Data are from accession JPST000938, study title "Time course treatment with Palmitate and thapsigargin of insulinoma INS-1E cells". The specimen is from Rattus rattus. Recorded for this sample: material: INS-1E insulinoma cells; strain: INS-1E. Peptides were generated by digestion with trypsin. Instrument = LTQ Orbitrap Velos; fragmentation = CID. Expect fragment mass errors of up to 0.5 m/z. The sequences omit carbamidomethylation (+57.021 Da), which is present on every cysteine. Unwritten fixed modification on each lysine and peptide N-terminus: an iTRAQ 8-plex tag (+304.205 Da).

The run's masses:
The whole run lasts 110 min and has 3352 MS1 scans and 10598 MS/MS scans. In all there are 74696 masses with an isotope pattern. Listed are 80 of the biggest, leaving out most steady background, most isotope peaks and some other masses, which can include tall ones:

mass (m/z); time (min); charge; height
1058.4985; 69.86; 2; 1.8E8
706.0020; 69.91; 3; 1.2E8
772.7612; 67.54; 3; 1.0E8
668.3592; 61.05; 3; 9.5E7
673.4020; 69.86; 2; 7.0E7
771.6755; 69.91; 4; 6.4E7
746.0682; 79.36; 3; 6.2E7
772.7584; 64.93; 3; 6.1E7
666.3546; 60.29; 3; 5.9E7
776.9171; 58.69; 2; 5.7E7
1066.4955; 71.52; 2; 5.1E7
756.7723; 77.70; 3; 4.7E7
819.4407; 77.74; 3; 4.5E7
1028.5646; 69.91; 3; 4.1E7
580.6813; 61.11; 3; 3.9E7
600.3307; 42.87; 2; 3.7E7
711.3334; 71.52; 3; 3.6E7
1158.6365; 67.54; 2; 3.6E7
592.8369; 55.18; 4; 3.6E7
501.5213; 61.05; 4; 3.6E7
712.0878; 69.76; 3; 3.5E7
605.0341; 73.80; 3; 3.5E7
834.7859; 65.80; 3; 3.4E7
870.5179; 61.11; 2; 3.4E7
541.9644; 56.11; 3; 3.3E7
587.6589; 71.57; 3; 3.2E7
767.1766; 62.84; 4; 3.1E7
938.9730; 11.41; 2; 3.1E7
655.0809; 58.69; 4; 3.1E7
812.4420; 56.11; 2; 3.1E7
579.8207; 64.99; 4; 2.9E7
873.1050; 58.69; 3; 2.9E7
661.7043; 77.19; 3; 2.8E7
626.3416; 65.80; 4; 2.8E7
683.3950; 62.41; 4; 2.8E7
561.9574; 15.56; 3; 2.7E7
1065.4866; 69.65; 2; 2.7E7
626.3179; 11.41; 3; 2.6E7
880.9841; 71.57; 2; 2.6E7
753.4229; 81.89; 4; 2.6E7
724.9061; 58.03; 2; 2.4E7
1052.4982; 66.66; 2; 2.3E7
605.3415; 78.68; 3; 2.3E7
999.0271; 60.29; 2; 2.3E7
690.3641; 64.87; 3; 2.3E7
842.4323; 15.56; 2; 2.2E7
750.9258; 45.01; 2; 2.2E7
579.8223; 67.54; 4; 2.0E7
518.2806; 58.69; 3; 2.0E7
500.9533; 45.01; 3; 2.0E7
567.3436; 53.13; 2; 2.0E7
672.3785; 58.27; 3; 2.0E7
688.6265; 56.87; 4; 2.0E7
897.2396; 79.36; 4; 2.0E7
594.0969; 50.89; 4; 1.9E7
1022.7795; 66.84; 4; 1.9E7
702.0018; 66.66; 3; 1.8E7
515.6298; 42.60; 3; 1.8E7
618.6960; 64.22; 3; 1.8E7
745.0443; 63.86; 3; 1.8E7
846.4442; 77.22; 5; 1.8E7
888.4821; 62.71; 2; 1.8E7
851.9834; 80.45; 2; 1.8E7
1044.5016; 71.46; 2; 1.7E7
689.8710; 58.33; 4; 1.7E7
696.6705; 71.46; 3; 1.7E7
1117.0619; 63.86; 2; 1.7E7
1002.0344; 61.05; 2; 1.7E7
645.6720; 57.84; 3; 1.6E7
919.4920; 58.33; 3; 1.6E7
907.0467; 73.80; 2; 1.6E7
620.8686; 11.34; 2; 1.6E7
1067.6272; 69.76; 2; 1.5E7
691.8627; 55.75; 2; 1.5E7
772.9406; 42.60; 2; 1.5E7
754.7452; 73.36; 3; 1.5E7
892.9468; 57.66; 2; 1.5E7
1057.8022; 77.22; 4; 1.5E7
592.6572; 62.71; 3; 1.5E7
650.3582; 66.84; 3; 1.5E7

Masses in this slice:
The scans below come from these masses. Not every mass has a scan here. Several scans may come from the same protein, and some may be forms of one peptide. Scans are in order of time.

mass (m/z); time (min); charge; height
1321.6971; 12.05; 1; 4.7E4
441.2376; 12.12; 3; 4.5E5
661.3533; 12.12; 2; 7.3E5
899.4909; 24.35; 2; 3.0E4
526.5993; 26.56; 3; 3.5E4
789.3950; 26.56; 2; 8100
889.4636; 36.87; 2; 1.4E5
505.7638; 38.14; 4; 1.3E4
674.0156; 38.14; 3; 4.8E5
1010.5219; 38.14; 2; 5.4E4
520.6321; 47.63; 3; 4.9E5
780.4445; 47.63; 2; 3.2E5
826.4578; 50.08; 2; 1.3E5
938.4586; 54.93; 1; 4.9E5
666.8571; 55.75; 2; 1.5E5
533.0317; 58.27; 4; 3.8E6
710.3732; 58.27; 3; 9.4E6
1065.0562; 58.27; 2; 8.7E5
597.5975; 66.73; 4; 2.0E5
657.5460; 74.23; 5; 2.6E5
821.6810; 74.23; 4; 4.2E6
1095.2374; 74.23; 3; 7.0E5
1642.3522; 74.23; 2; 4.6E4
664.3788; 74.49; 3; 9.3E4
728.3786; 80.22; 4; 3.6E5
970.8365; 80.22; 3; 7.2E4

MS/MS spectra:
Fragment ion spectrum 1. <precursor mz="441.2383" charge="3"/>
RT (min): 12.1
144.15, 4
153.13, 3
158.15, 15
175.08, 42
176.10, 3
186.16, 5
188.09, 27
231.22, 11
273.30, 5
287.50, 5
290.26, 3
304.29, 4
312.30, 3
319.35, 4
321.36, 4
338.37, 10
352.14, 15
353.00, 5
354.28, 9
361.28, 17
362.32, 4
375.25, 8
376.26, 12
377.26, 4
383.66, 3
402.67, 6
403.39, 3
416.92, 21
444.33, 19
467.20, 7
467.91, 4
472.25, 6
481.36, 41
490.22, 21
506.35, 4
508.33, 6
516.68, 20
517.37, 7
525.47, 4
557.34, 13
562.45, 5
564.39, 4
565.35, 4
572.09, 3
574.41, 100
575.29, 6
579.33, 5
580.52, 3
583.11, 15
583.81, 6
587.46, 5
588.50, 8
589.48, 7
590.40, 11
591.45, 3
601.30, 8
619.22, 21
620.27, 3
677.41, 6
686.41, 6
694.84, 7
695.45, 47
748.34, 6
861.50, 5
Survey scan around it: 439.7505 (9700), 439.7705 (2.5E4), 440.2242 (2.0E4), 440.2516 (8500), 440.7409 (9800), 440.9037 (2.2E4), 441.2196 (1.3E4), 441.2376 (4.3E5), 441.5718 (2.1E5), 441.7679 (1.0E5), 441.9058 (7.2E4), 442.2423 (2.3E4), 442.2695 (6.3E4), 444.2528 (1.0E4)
Interpreted peaks:
  175.08 y1 +R
  290.26 y2 +D
  361.28 y3 +A
  490.22 y4 +E
  619.22 y5 +E
  748.34 y6 +E
  861.50 y7 +L
  231.22 b1++ +R
  352.14 b3++ +LE
  416.92 b4++ +E
  481.36 b5++ +E
  516.68 b6++ +A
  158.15 y1-NH3
  601.30 y5-H2O
  557.34 b2-NH3
  686.41 b3-NH3
  574.41 b2 or b7++
  362.32 y3 13C
  620.27 y5 13C
Match: RLEEEADR
Probability correct: 99%

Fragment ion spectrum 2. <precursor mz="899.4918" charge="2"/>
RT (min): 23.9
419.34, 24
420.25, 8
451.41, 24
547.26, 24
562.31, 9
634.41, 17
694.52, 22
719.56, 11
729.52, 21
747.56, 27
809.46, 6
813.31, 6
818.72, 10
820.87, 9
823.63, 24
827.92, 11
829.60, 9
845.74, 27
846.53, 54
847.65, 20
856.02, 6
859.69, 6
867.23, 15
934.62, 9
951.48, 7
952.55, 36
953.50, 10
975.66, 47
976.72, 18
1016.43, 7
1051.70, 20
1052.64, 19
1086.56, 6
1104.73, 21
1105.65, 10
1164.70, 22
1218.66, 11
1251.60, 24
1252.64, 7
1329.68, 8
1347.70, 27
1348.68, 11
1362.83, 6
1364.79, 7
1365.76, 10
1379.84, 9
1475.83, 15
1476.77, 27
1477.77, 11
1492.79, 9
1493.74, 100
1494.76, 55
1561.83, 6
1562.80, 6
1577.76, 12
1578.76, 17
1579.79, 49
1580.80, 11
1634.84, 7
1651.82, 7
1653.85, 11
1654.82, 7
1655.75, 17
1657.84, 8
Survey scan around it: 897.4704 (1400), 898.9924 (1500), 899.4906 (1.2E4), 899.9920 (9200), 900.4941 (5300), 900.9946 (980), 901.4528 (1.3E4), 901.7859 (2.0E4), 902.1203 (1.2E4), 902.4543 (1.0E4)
Interpreted peaks:
  451.41 y1 +K
  694.52 y3 +NE
  823.63 y4 +E
  952.55 y5 +E
  1051.70 y6 +V
  1164.70 y7 +L
  1379.84 y9 +QS
  419.34 b1 +N
  547.26 b2 +Q
  634.41 b3 +S
  747.56 b4 +L
  846.53 b5 +V
  975.66 b6 +E
  1104.73 b7 +E
  1218.66 b8 +N
  1347.70 b9 +E
  934.62 y5-H2O
  1362.83 y9-NH3
  729.52 b4-H2O
  829.60 b5-NH3
  1086.56 b7-H2O
  1329.68 b9-H2O
  719.56 a4
  420.25 b1 13C
  847.65 b5 13C
  953.50 y5 13C
  976.72 b6 13C
  1105.65 b7 13C
  1348.68 b9 13C
Match: NQSLVEENEK
Probability correct: 99%

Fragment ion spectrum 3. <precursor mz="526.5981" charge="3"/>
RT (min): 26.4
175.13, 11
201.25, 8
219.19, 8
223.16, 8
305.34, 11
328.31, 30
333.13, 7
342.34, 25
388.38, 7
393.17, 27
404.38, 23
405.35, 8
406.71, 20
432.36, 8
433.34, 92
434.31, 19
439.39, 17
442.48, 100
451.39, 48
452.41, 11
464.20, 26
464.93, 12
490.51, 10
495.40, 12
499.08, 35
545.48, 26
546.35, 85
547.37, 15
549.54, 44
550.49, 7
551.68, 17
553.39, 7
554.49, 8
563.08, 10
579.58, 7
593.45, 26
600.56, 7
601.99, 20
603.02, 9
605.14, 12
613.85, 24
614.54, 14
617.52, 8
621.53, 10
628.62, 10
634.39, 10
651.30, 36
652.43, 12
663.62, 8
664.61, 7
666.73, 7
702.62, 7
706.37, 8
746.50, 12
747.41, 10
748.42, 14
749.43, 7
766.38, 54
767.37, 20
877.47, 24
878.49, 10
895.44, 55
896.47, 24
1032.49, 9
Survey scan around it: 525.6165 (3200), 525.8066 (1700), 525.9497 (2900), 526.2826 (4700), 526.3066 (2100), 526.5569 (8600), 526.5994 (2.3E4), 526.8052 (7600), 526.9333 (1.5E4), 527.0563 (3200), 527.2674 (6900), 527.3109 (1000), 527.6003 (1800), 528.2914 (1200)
Interpreted peaks:
  175.13 y1 +R
  393.17 y3 +FA
  651.30 y5 +EE
  766.38 y6 +D
  895.44 y7 +E
  1032.49 y8 +H
  433.34 b1 +Q
  546.35 b2 +L
  342.34 b3++ +H
  406.71 b4++ +E
  464.20 b5++ +D
  593.45 b7++ +EE
  666.73 b8++ +F
  702.62 b9++ +A
  439.39 y7-H2O++
  434.31 b1 13C
  547.37 b2 13C
  652.43 y5 13C
  767.37 y6 13C
  896.47 y7 13C
Match: QLHEDEEFAR
Probability correct: 99%

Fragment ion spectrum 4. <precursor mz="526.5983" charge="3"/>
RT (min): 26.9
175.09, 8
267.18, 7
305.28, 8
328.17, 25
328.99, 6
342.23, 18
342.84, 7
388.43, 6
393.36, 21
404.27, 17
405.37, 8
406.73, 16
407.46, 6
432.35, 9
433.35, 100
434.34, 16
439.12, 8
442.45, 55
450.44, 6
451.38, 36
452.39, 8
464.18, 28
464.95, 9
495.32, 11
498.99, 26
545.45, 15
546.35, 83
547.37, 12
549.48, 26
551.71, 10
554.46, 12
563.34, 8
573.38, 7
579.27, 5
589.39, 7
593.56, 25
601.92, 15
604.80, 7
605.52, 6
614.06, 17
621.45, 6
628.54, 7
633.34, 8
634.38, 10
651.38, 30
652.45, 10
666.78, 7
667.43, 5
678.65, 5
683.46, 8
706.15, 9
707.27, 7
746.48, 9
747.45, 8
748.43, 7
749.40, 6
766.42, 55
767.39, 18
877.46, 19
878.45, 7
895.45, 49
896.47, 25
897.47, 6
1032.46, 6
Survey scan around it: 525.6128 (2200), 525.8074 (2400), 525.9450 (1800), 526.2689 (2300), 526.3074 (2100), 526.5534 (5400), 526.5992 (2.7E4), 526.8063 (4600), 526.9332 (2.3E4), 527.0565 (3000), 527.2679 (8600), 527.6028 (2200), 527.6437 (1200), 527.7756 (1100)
Same precursor as scan 3 and at about the same time. Recurring here: scan 3's b5++, b7++, y1, y3, y5, y6, y7 and y8.
Interpreted peaks:
  175.09 y1 +R
  393.36 y3 +FA
  651.38 y5 +EE
  766.42 y6 +D
  895.45 y7 +E
  1032.46 y8 +H
  573.38 y9++ +L
  433.35 b1 +Q
  546.35 b2 +L
  683.46 b3 +H
  342.23 b3++
  406.73 b4++ +E
  464.18 b5++ +D
  593.56 b7++ +EE
  633.34 y5-H2O
  634.38 y5-NH3
  877.46 y7-H2O
  434.34 b1 13C
  547.37 b2 13C
  652.45 y5 13C
  767.39 y6 13C
  896.47 y7 13C
Match: QLHEDEEFAR
Probability correct: 99%

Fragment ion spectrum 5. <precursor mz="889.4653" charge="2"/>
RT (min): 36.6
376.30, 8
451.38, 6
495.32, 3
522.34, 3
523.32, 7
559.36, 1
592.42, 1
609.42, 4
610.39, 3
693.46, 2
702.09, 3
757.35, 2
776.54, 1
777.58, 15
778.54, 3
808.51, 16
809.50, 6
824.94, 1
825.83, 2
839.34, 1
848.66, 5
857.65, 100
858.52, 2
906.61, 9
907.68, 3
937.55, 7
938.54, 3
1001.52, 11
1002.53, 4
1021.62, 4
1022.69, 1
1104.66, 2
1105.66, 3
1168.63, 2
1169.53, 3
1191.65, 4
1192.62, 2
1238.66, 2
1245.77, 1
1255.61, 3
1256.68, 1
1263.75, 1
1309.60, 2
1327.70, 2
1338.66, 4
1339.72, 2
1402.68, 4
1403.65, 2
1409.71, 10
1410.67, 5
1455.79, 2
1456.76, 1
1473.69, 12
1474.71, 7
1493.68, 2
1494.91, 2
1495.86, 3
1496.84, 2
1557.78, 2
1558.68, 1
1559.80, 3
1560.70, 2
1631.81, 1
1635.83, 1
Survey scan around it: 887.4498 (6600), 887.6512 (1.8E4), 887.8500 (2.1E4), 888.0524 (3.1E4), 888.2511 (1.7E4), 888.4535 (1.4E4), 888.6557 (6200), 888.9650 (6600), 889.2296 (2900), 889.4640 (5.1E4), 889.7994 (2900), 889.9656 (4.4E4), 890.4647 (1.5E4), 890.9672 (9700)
Interpreted peaks:
  451.38 y1 +K
  522.34 y2 +A
  609.42 y3 +S
  777.58 y5 +PA
  906.61 y6 +E
  1021.62 y7 +D
  1255.61 y9 +SM(ox)
  1402.68 y10 +F
  702.09 y10++
  376.30 b1 +A
  523.32 b2 +F
  610.39 b3 +S
  1001.52 b6 +M(ox)DE
  1169.53 b8 +PA
  1327.70 b10 +SA
  1309.60 b10-H2O
  495.32 a2
  778.54 y5 13C
  907.68 y6 13C
  1002.53 b6 13C
  1022.69 y7 13C
  1403.65 y10 13C
Match: AFSM(ox)DEPASAK
Probability correct: 99%

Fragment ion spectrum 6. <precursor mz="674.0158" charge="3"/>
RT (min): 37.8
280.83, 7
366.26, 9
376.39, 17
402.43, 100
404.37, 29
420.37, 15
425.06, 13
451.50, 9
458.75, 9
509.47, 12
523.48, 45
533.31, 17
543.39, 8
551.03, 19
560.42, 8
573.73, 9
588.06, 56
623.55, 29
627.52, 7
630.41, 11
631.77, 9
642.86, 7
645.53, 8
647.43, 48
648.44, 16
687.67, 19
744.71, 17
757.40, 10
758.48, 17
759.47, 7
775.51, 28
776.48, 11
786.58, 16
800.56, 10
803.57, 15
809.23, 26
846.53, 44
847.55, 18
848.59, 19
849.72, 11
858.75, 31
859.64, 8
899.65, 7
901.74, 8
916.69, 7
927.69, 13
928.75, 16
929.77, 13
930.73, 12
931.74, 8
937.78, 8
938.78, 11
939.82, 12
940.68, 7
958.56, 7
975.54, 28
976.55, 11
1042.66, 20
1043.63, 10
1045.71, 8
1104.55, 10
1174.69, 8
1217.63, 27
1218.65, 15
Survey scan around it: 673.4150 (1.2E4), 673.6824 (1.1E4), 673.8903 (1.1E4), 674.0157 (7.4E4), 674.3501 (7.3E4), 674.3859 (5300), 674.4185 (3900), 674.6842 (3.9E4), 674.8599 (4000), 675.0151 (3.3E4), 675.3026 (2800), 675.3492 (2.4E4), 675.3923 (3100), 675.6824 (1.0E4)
Interpreted peaks:
  533.31 y4
  647.43 y5 +N
  775.51 y6 +Q
  846.53 y7 +A
  975.54 y8 +E
  1104.55 y9 +E
  1217.63 y10 +L
  560.42 b2 +VR
  280.83 b2++
  803.57 b4 +QD
  402.43 b4++
  916.69 b5 +L
  1045.71 b6 +E
  523.48 b6++
  1174.69 b7 +E
  588.06 b7++
  623.55 b8++ +A
  687.67 b9++ +Q
  744.71 b10++ +N
  630.41 y5-NH3
  757.40 y6-H2O
  758.48 y6-NH3
  958.56 y8-NH3
  786.58 b4-NH3
  899.65 b5-NH3
  376.39 a1
  404.37 b1 or y3
  809.23 b11++ or y13++
  648.44 y5 13C
  759.47 y6-NH3 13C
  776.48 y6 13C
  847.55 y7 13C
  976.55 y8 13C
  1218.65 y10 13C
Match: VRQDLEEAQNEQTR
Probability correct: 99%

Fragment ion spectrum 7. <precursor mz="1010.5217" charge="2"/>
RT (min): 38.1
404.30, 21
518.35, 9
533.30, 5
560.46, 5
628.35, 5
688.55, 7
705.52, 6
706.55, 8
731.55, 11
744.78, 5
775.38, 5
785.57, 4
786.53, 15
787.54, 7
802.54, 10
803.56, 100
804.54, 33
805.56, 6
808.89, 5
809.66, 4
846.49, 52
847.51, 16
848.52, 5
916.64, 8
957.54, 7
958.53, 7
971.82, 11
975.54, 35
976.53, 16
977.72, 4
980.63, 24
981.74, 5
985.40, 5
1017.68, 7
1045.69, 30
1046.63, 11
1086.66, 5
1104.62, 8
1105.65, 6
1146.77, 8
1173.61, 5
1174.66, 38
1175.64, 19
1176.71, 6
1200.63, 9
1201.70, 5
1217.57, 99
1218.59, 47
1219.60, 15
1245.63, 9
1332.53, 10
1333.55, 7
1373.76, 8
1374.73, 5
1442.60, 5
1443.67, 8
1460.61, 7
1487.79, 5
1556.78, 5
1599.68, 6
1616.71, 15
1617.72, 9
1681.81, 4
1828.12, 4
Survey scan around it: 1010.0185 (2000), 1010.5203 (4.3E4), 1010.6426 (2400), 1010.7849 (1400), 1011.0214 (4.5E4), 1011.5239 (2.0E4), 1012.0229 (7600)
Same neutral mass as scan 6, in a different charge state and at about the same time. Recurring here: that scan's b6, b7, y4, y6, y7, y8, y9 and y10.
Interpreted peaks:
  533.30 y4
  775.38 y6 +QN
  846.49 y7 +A
  975.54 y8 +E
  1104.62 y9 +E
  1217.57 y10 +L
  1332.53 y11 +D
  1460.61 y12 +Q
  560.46 b2 +VR
  688.55 b3 +Q
  803.56 b4 +D
  916.64 b5 +L
  1045.69 b6 +E
  1174.66 b7 +E
  1245.63 b8 +A
  1373.76 b9 +Q
  1487.79 b10 +N
  957.54 y8-H2O
  958.53 y8-NH3
  1086.66 y9-H2O
  1200.63 y10-NH3
  1442.60 y12-H2O
  1443.67 y12-NH3
  785.57 b4-H2O
  786.53 b4-NH3
  1828.12 b13-H2O
  1017.68 a6
  1146.77 a7
  404.30 b1 or y3
  1616.71 y13 or b11
  787.54 b4-NH3 13C
  804.54 b4 13C
  847.51 y7 13C
  976.53 y8 13C
  1046.63 b6 13C
  1105.65 y9 13C
  1175.64 b7 13C
  1201.70 y10-NH3 13C
  1218.59 y10 13C
  1333.55 y11 13C
  1374.73 b9 13C
Match: VRQDLEEAQNEQTR
Probability correct: 99%

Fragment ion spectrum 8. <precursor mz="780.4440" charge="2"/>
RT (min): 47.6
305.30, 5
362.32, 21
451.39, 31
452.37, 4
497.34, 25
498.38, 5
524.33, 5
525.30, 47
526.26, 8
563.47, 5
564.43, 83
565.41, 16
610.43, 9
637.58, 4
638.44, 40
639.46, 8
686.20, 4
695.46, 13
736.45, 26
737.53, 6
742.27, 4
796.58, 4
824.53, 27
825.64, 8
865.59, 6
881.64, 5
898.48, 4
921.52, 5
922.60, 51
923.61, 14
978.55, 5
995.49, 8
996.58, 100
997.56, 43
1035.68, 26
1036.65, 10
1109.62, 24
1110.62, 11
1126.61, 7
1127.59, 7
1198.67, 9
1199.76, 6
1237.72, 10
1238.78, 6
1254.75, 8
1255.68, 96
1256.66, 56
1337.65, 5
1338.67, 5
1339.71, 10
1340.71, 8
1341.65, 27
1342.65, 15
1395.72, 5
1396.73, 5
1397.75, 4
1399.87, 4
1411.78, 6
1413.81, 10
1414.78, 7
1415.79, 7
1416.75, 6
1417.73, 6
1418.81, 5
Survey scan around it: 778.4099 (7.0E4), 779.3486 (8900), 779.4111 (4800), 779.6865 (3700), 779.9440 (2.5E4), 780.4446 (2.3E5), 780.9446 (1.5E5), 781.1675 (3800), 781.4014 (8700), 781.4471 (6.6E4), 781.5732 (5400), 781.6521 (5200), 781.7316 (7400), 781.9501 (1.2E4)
Interpreted peaks:
  451.39 y1 +K
  564.43 y2 +I
  736.45 y4 +GD
  865.59 y5 +E
  922.60 y6 +G
  1035.68 y7 +I
  1198.67 y8 +Y
  362.32 b1 +G
  525.30 b2 +Y
  638.44 b3 +I
  695.46 b4 +G
  824.53 b5 +E
  881.64 b6 +G
  996.58 b7 +D
  1109.62 b8 +I
  978.55 b7-H2O
  497.34 a2
  610.43 a3
  796.58 a5
  452.37 y1 13C
  526.26 b2 13C
  565.41 y2 13C
  639.46 b3 13C
  737.53 y4 13C
  825.64 b5 13C
  923.61 y6 13C
  997.56 b7 13C
  1036.65 y7 13C
  1110.62 b8 13C
  1199.76 y8 13C
Match: GYIGEGDIK
Probability correct: 99%

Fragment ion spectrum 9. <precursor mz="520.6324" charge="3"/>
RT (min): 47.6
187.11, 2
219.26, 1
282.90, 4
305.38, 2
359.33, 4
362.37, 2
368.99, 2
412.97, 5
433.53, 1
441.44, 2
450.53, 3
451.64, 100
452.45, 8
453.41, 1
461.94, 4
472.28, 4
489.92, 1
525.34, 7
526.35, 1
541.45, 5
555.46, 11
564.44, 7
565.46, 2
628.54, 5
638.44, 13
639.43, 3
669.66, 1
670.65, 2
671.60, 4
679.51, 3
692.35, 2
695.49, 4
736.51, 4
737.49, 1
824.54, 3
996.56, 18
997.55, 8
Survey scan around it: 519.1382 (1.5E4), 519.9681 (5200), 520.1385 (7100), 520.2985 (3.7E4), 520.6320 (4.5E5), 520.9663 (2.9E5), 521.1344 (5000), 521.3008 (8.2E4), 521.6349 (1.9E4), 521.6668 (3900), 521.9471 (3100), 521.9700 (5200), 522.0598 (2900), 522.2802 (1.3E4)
Same neutral mass as scan 8, in a different charge state and at about the same time. Shared peaks include that scan's b2, b3, b4, b5, b7, y2 and y4.
Interpreted peaks:
  564.44 y2 +IK
  282.90 y2++
  679.51 y3 +D
  736.51 y4 +G
  461.94 y6++ +GE
  525.34 b2 +GY
  638.44 b3 +I
  695.49 b4 +G
  824.54 b5 +E
  412.97 b5++
  996.56 b7 +GD
  555.46 b8++ +I
  526.35 b2 13C
  565.46 y2 13C
  639.43 b3 13C
  737.49 y4 13C
  997.55 b7 13C
Match: GYIGEGDIK
Probability correct: 99%

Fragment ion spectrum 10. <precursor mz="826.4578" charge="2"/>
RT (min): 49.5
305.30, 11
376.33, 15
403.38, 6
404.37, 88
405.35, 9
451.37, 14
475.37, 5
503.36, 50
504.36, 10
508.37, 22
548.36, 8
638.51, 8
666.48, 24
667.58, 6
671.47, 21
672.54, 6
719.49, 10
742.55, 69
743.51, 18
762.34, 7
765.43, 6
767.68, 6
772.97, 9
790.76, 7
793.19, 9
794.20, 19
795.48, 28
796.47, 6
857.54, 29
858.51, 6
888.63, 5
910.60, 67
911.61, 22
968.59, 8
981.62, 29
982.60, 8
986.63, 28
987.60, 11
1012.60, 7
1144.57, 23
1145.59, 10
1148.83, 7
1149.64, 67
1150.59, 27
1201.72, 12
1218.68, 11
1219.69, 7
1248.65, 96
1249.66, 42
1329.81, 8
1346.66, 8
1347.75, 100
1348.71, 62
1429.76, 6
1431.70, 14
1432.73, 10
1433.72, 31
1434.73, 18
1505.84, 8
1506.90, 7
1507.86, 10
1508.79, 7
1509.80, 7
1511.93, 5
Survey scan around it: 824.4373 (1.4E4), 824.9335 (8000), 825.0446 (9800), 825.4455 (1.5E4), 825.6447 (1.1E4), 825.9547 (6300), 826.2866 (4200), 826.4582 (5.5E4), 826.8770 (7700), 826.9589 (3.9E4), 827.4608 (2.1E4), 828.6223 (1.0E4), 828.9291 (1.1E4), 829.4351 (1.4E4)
Interpreted peaks:
  451.37 y1 +K
  508.37 y2 +G
  671.47 y3 +Y
  742.55 y4 +A
  857.54 y5 +N(deam)
  986.63 y6 +E
  1149.64 y7 +Y
  1248.65 y8 +V
  404.37 b1 +V
  503.36 b2 +V
  666.48 b3 +Y
  795.48 b4 +E
  910.60 b5 +N(deam)
  981.62 b6 +A
  1144.57 b7 +Y
  1201.72 b8 +G
  968.59 y6-H2O
  376.33 a1
  475.37 a2
  638.51 a3
  405.35 b1 13C
  504.36 b2 13C
  667.58 b3 13C
  672.54 y3 13C
  743.51 y4 13C
  796.47 b4 13C
  858.51 y5 13C
  911.61 b5 13C
  982.60 b6 13C
  987.60 y6 13C
  1145.59 b7 13C
  1150.59 y7 13C
  1249.66 y8 13C
Match: VVYEN(deam)AYGK
Probability correct: 99%

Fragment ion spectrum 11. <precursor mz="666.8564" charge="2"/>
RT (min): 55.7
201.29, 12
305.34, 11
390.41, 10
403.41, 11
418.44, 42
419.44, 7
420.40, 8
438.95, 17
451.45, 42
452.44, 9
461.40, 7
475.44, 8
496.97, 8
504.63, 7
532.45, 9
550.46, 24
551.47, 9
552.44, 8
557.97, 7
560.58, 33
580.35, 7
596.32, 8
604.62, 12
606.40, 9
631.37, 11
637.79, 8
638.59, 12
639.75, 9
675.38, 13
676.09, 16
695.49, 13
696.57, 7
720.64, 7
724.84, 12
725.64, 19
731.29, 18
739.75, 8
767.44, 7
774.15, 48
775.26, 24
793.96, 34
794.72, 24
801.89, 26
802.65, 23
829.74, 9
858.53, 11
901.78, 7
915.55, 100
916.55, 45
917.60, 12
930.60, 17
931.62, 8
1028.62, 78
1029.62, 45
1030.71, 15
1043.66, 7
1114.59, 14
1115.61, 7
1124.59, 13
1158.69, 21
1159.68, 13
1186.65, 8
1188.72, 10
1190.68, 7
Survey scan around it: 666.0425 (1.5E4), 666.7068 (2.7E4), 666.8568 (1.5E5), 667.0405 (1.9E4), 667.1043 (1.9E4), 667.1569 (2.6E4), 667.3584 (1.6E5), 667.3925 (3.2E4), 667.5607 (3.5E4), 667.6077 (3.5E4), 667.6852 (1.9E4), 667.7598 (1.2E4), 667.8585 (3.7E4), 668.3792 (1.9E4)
Interpreted peaks:
  403.41 y3 +IDR
  532.45 y4 +E
  695.49 y5 +Y
  858.53 y6 +Y
  915.55 y7 +G
  418.44 b1 +I
  475.44 b2 +G
  638.59 b3 +Y
  930.60 b5 +YE
  1043.66 b6 +I
  1158.69 b7 +D
  390.41 a1
  419.44 b1 13C
  696.57 y5 13C
  916.55 y7 13C
  931.62 b5 13C
  1159.68 b7 13C
Match: IGYYEIDR
Probability correct: 99%

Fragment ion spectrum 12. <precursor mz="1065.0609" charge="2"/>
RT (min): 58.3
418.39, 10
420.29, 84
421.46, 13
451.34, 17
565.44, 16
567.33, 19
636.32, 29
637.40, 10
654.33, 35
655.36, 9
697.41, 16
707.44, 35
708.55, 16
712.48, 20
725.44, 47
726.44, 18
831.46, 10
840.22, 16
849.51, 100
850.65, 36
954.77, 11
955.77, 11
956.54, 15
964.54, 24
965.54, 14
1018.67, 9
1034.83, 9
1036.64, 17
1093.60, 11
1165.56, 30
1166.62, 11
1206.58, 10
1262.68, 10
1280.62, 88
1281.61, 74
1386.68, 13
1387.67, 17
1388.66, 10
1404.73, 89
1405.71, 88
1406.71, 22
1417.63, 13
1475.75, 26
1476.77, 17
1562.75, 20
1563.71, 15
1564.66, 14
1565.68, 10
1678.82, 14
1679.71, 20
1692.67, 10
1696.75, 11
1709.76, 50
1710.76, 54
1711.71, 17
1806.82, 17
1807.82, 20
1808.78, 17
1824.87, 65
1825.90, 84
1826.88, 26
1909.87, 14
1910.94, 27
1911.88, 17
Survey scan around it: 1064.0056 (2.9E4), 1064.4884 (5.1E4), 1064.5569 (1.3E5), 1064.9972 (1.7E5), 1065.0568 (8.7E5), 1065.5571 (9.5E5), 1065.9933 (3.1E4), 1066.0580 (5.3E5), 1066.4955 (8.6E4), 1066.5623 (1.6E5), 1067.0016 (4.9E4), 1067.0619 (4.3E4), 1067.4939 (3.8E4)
Interpreted peaks:
  451.34 y1 +K
  565.44 y2 +N
  712.48 y3 +F
  849.51 y4 +H
  964.54 y5 +D
  1093.60 y6 +E
  1206.58 y7 +L
  1404.73 y9 +PT
  1475.75 y10 +A
  1562.75 y11 +S
  1709.76 y12 +F
  420.29 b1 +D
  567.33 b2 +F
  654.33 b3 +S
  725.44 b4 +A
  1036.64 b7 +PTL
  1165.56 b8 +E
  1280.62 b9 +D
  1417.63 b10 +H
  1678.82 b12 +FN
  831.46 y4-H2O
  1386.68 y9-H2O
  1387.67 y9-NH3
  636.32 b3-H2O
  707.44 b4-H2O
  1262.68 b9-H2O
  697.41 a4
  421.46 b1 13C
  637.40 b3-H2O 13C
  655.36 b3 13C
  708.55 b4-H2O 13C
  726.44 b4 13C
  850.65 y4 13C
  965.54 y5 13C
  1166.62 b8 13C
  1281.61 b9 13C
  1388.66 y9-NH3 13C
  1405.71 y9 13C
  1476.77 y10 13C
  1563.71 y11 13C
  1710.76 y12 13C
Match: DFSAPTLEDHFNK
Probability correct: 99%

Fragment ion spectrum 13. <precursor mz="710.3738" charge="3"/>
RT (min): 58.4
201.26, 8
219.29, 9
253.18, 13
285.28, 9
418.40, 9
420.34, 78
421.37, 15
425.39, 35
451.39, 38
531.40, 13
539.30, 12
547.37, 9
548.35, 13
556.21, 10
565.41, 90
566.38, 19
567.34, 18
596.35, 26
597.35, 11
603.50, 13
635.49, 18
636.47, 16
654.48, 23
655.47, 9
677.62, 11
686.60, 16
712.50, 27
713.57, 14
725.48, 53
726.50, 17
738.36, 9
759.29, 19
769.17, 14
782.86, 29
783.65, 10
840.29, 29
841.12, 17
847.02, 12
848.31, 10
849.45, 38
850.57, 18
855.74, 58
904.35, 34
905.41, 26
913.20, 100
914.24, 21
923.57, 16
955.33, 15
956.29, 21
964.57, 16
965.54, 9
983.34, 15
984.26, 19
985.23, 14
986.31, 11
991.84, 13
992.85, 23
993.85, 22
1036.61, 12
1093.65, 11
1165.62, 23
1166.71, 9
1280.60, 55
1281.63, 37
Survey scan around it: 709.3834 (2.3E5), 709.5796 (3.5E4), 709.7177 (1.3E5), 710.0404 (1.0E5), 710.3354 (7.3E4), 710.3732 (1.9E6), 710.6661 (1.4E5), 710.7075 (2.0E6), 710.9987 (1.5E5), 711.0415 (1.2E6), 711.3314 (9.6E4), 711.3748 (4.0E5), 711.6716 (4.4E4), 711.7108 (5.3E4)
The same neutral mass as scan 12, in a different charge state and at about the same time. Recurring here: scan 12's b8, b9, y1, y2, y3, y4, y5 and y6.
Interpreted peaks:
  451.39 y1 +K
  565.41 y2 +N
  712.50 y3 +F
  849.45 y4 +H
  425.39 y4++
  964.57 y5 +D
  1093.65 y6 +E
  738.36 y10++
  855.74 y12++ +FS
  420.34 b1 +D
  725.48 b4 +FSA
  923.57 b6 +PT
  1036.61 b7 +L
  1165.62 b8 +E
  1280.60 b9 +D
  782.86 b11++ +HF
  840.29 b12++ +N
  548.35 y2-NH3
  547.37 y6++ or y2-H2O
  654.48 b3 or y8++
  421.37 b1 13C
  566.38 y2 13C
  713.57 y3 13C
  726.50 b4 13C
  850.57 y4 13C
  965.54 y5 13C
  1166.71 b8 13C
  1281.63 b9 13C
Match: DFSAPTLEDHFNK
Probability correct: 99%

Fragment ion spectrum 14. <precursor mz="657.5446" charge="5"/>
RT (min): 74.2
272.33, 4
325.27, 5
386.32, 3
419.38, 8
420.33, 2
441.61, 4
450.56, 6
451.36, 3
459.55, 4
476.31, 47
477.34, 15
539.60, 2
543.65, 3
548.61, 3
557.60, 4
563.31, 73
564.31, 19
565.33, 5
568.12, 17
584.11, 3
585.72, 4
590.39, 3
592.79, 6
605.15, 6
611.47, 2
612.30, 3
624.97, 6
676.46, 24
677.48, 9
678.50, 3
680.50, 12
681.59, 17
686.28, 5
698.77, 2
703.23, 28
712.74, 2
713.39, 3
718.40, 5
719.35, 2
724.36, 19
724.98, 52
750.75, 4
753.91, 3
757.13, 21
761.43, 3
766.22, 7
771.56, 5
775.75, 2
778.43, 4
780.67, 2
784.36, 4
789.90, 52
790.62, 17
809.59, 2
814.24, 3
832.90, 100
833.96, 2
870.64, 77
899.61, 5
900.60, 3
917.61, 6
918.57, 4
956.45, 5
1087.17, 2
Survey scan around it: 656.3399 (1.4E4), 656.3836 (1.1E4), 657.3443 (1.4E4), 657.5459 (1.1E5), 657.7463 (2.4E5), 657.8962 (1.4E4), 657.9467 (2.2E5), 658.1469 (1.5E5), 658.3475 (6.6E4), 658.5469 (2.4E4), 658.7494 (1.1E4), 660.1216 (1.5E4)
Interpreted peaks:
  272.33 y2 +PR
  419.38 y3 +F
  476.31 y4 +G
  563.31 y5 +S
  676.46 y6 +L
  917.61 y8 +QL
  680.50 b3 +LYV
  809.59 b4 +E
  789.90 b18+++
  832.90 b19+++ +Q
  771.56 y7-H2O
  899.61 y8-H2O
  757.13 b17+++ or b10-H2O++
  420.33 y3 13C
  477.34 y4 13C
  564.31 y5 13C
  677.48 y6 13C
  918.57 y8 13C
Match: LYVELHRGEEPGQDQDPVQLLSGFPR
Probability correct: 99%

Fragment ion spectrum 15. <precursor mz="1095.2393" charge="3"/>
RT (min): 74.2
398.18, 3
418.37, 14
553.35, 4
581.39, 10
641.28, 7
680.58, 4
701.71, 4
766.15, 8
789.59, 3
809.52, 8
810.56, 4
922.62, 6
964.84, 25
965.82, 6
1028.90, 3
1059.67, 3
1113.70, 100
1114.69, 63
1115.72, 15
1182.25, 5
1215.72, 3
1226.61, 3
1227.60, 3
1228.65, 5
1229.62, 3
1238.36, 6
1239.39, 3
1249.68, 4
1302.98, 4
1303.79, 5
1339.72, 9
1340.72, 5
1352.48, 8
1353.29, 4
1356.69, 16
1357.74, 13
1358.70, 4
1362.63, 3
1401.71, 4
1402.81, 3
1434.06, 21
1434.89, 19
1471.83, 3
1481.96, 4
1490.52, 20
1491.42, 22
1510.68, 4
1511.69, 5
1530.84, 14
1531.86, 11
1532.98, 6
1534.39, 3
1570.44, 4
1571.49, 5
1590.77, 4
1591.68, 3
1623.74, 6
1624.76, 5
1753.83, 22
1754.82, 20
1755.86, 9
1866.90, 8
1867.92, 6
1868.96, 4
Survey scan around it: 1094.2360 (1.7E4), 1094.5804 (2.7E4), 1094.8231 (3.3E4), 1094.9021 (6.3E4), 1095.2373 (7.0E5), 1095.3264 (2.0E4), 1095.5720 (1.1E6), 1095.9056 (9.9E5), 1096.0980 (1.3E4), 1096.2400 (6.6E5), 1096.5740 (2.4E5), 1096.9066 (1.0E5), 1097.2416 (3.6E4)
Interpreted peaks:
  789.59 y7
  1113.70 y10 +PVQ
  1228.65 y11 +D
  1356.69 y12 +Q
  1471.83 y13 +D
  1753.83 y16 +PGQ
  1238.36 y22++
  1434.06 y25++ +YVE
  418.37 b1 +L
  581.39 b2 +Y
  680.58 b3 +V
  809.52 b4 +E
  922.62 b5 +L
  1059.67 b6 +H
  1215.72 b7 +R
  1401.71 b9 +GE
  1530.84 b10 +E
  766.15 b10++
  964.84 b14++
  1339.72 y12-NH3
  553.35 a2
  1352.48 y24++ or b21-H2O++
  810.56 b4 13C
  1114.69 y10 13C
  1229.62 y11 13C
  1340.72 y12-NH3 13C
  1357.74 y12 13C
  1402.81 b9 13C
  1531.86 b10 13C
  1754.82 y16 13C
Match: LYVELHRGEEPGQDQDPVQLLSGFPR
Probability correct: 99%

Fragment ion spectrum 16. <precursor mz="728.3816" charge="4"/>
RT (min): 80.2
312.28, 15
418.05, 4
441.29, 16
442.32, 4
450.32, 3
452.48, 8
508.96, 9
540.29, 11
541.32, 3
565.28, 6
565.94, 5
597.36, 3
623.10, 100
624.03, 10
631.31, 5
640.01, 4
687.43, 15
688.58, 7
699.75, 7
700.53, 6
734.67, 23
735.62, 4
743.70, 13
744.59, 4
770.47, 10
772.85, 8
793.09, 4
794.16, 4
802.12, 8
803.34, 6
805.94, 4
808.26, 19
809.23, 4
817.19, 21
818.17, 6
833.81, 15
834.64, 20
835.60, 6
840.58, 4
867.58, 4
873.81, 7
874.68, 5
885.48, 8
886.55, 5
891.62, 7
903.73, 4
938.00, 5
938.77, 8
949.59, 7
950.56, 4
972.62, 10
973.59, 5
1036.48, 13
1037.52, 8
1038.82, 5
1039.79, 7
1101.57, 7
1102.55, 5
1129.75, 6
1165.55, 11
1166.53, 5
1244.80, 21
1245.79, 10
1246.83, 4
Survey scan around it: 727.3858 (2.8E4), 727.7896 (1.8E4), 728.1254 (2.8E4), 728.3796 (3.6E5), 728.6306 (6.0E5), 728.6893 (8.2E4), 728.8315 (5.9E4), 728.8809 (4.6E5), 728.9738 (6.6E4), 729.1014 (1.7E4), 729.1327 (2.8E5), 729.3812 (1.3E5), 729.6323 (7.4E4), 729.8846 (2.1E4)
Interpreted peaks:
  312.28 y2 +HR
  441.29 y3 +E
  540.29 y4 +V
  687.43 y5 +F
  949.59 y7 +DM(ox)
  1036.48 y8 +S
  1165.55 y9 +E
  833.81 y14++
  891.62 y15++ +D
  903.73 b5
  452.48 b5++
  508.96 b6++ +L
  1129.75 b7 +L
  1244.80 b8 +D
  623.10 b8++
  743.70 b11++ +PGS
  817.19 b12++ +F
  873.81 b13++ +L
  938.00 b14++ +E
  734.67 b11-H2O++
  808.26 b12-H2O++
  972.62 b15-H2O++
  442.32 y3 13C
  541.32 y4 13C
  688.58 y5 13C
  950.56 y7 13C
  1037.52 y8 13C
  1166.53 y9 13C
  1245.79 b8 13C
Match: ERISLLLDPGSFLESDM(ox)FVEHR
Probability correct: 99%

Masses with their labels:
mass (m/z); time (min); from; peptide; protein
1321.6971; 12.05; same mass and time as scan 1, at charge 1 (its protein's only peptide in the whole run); RLEEEADR; Cul4a (rests on one peptide)
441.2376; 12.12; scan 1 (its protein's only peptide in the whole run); RLEEEADR; Cul4a (rests on one peptide)
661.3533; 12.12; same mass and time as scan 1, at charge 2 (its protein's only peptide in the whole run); RLEEEADR; Cul4a (rests on one peptide)
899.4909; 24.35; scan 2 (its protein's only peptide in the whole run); NQSLVEENEK; Kif4a (rests on one peptide)
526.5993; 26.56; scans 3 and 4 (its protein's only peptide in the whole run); QLHEDEEFAR; Rfc1 (rests on one peptide)
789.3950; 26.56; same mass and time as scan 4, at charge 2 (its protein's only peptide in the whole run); QLHEDEEFAR; Rfc1 (rests on one peptide)
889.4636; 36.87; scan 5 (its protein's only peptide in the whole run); AFSM(ox)DEPASAK; Gprc5c (rests on one peptide)
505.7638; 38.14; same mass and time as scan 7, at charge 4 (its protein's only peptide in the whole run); VRQDLEEAQNEQTR; Kif3c (rests on one peptide)
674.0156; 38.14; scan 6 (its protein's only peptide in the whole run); VRQDLEEAQNEQTR; Kif3c (rests on one peptide)
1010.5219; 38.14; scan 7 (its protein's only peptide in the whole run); VRQDLEEAQNEQTR; Kif3c (rests on one peptide)
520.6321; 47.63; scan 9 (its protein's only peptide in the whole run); GYIGEGDIK; Acot8 (rests on one peptide)
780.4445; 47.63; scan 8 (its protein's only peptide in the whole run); GYIGEGDIK; Acot8 (rests on one peptide)
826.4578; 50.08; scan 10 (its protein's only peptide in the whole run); VVYEN(deam)AYGK; Txnrd1 (rests on one peptide)
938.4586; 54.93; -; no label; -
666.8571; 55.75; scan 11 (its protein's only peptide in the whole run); IGYYEIDR; Sik3 (rests on one peptide)
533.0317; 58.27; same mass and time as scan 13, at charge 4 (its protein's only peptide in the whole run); DFSAPTLEDHFNK; Mfap1a (rests on one peptide)
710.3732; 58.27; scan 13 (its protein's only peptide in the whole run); DFSAPTLEDHFNK; Mfap1a (rests on one peptide)
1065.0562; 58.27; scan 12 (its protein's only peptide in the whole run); DFSAPTLEDHFNK; Mfap1a (rests on one peptide)
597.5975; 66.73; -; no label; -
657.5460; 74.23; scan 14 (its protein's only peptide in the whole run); LYVELHRGEEPGQDQDPVQLLSGFPR; Ubxn1 (rests on one peptide)
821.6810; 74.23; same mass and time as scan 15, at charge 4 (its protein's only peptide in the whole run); LYVELHRGEEPGQDQDPVQLLSGFPR; Ubxn1 (rests on one peptide)
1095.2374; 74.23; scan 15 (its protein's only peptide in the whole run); LYVELHRGEEPGQDQDPVQLLSGFPR; Ubxn1 (rests on one peptide)
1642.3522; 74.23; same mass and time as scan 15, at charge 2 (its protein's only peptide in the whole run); LYVELHRGEEPGQDQDPVQLLSGFPR; Ubxn1 (rests on one peptide)
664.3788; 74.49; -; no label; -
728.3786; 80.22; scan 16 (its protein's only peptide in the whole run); ERISLLLDPGSFLESDM(ox)FVEHR; Pccb (rests on one peptide)
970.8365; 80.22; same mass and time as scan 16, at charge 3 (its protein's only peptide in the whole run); ERISLLLDPGSFLESDM(ox)FVEHR; Pccb (rests on one peptide)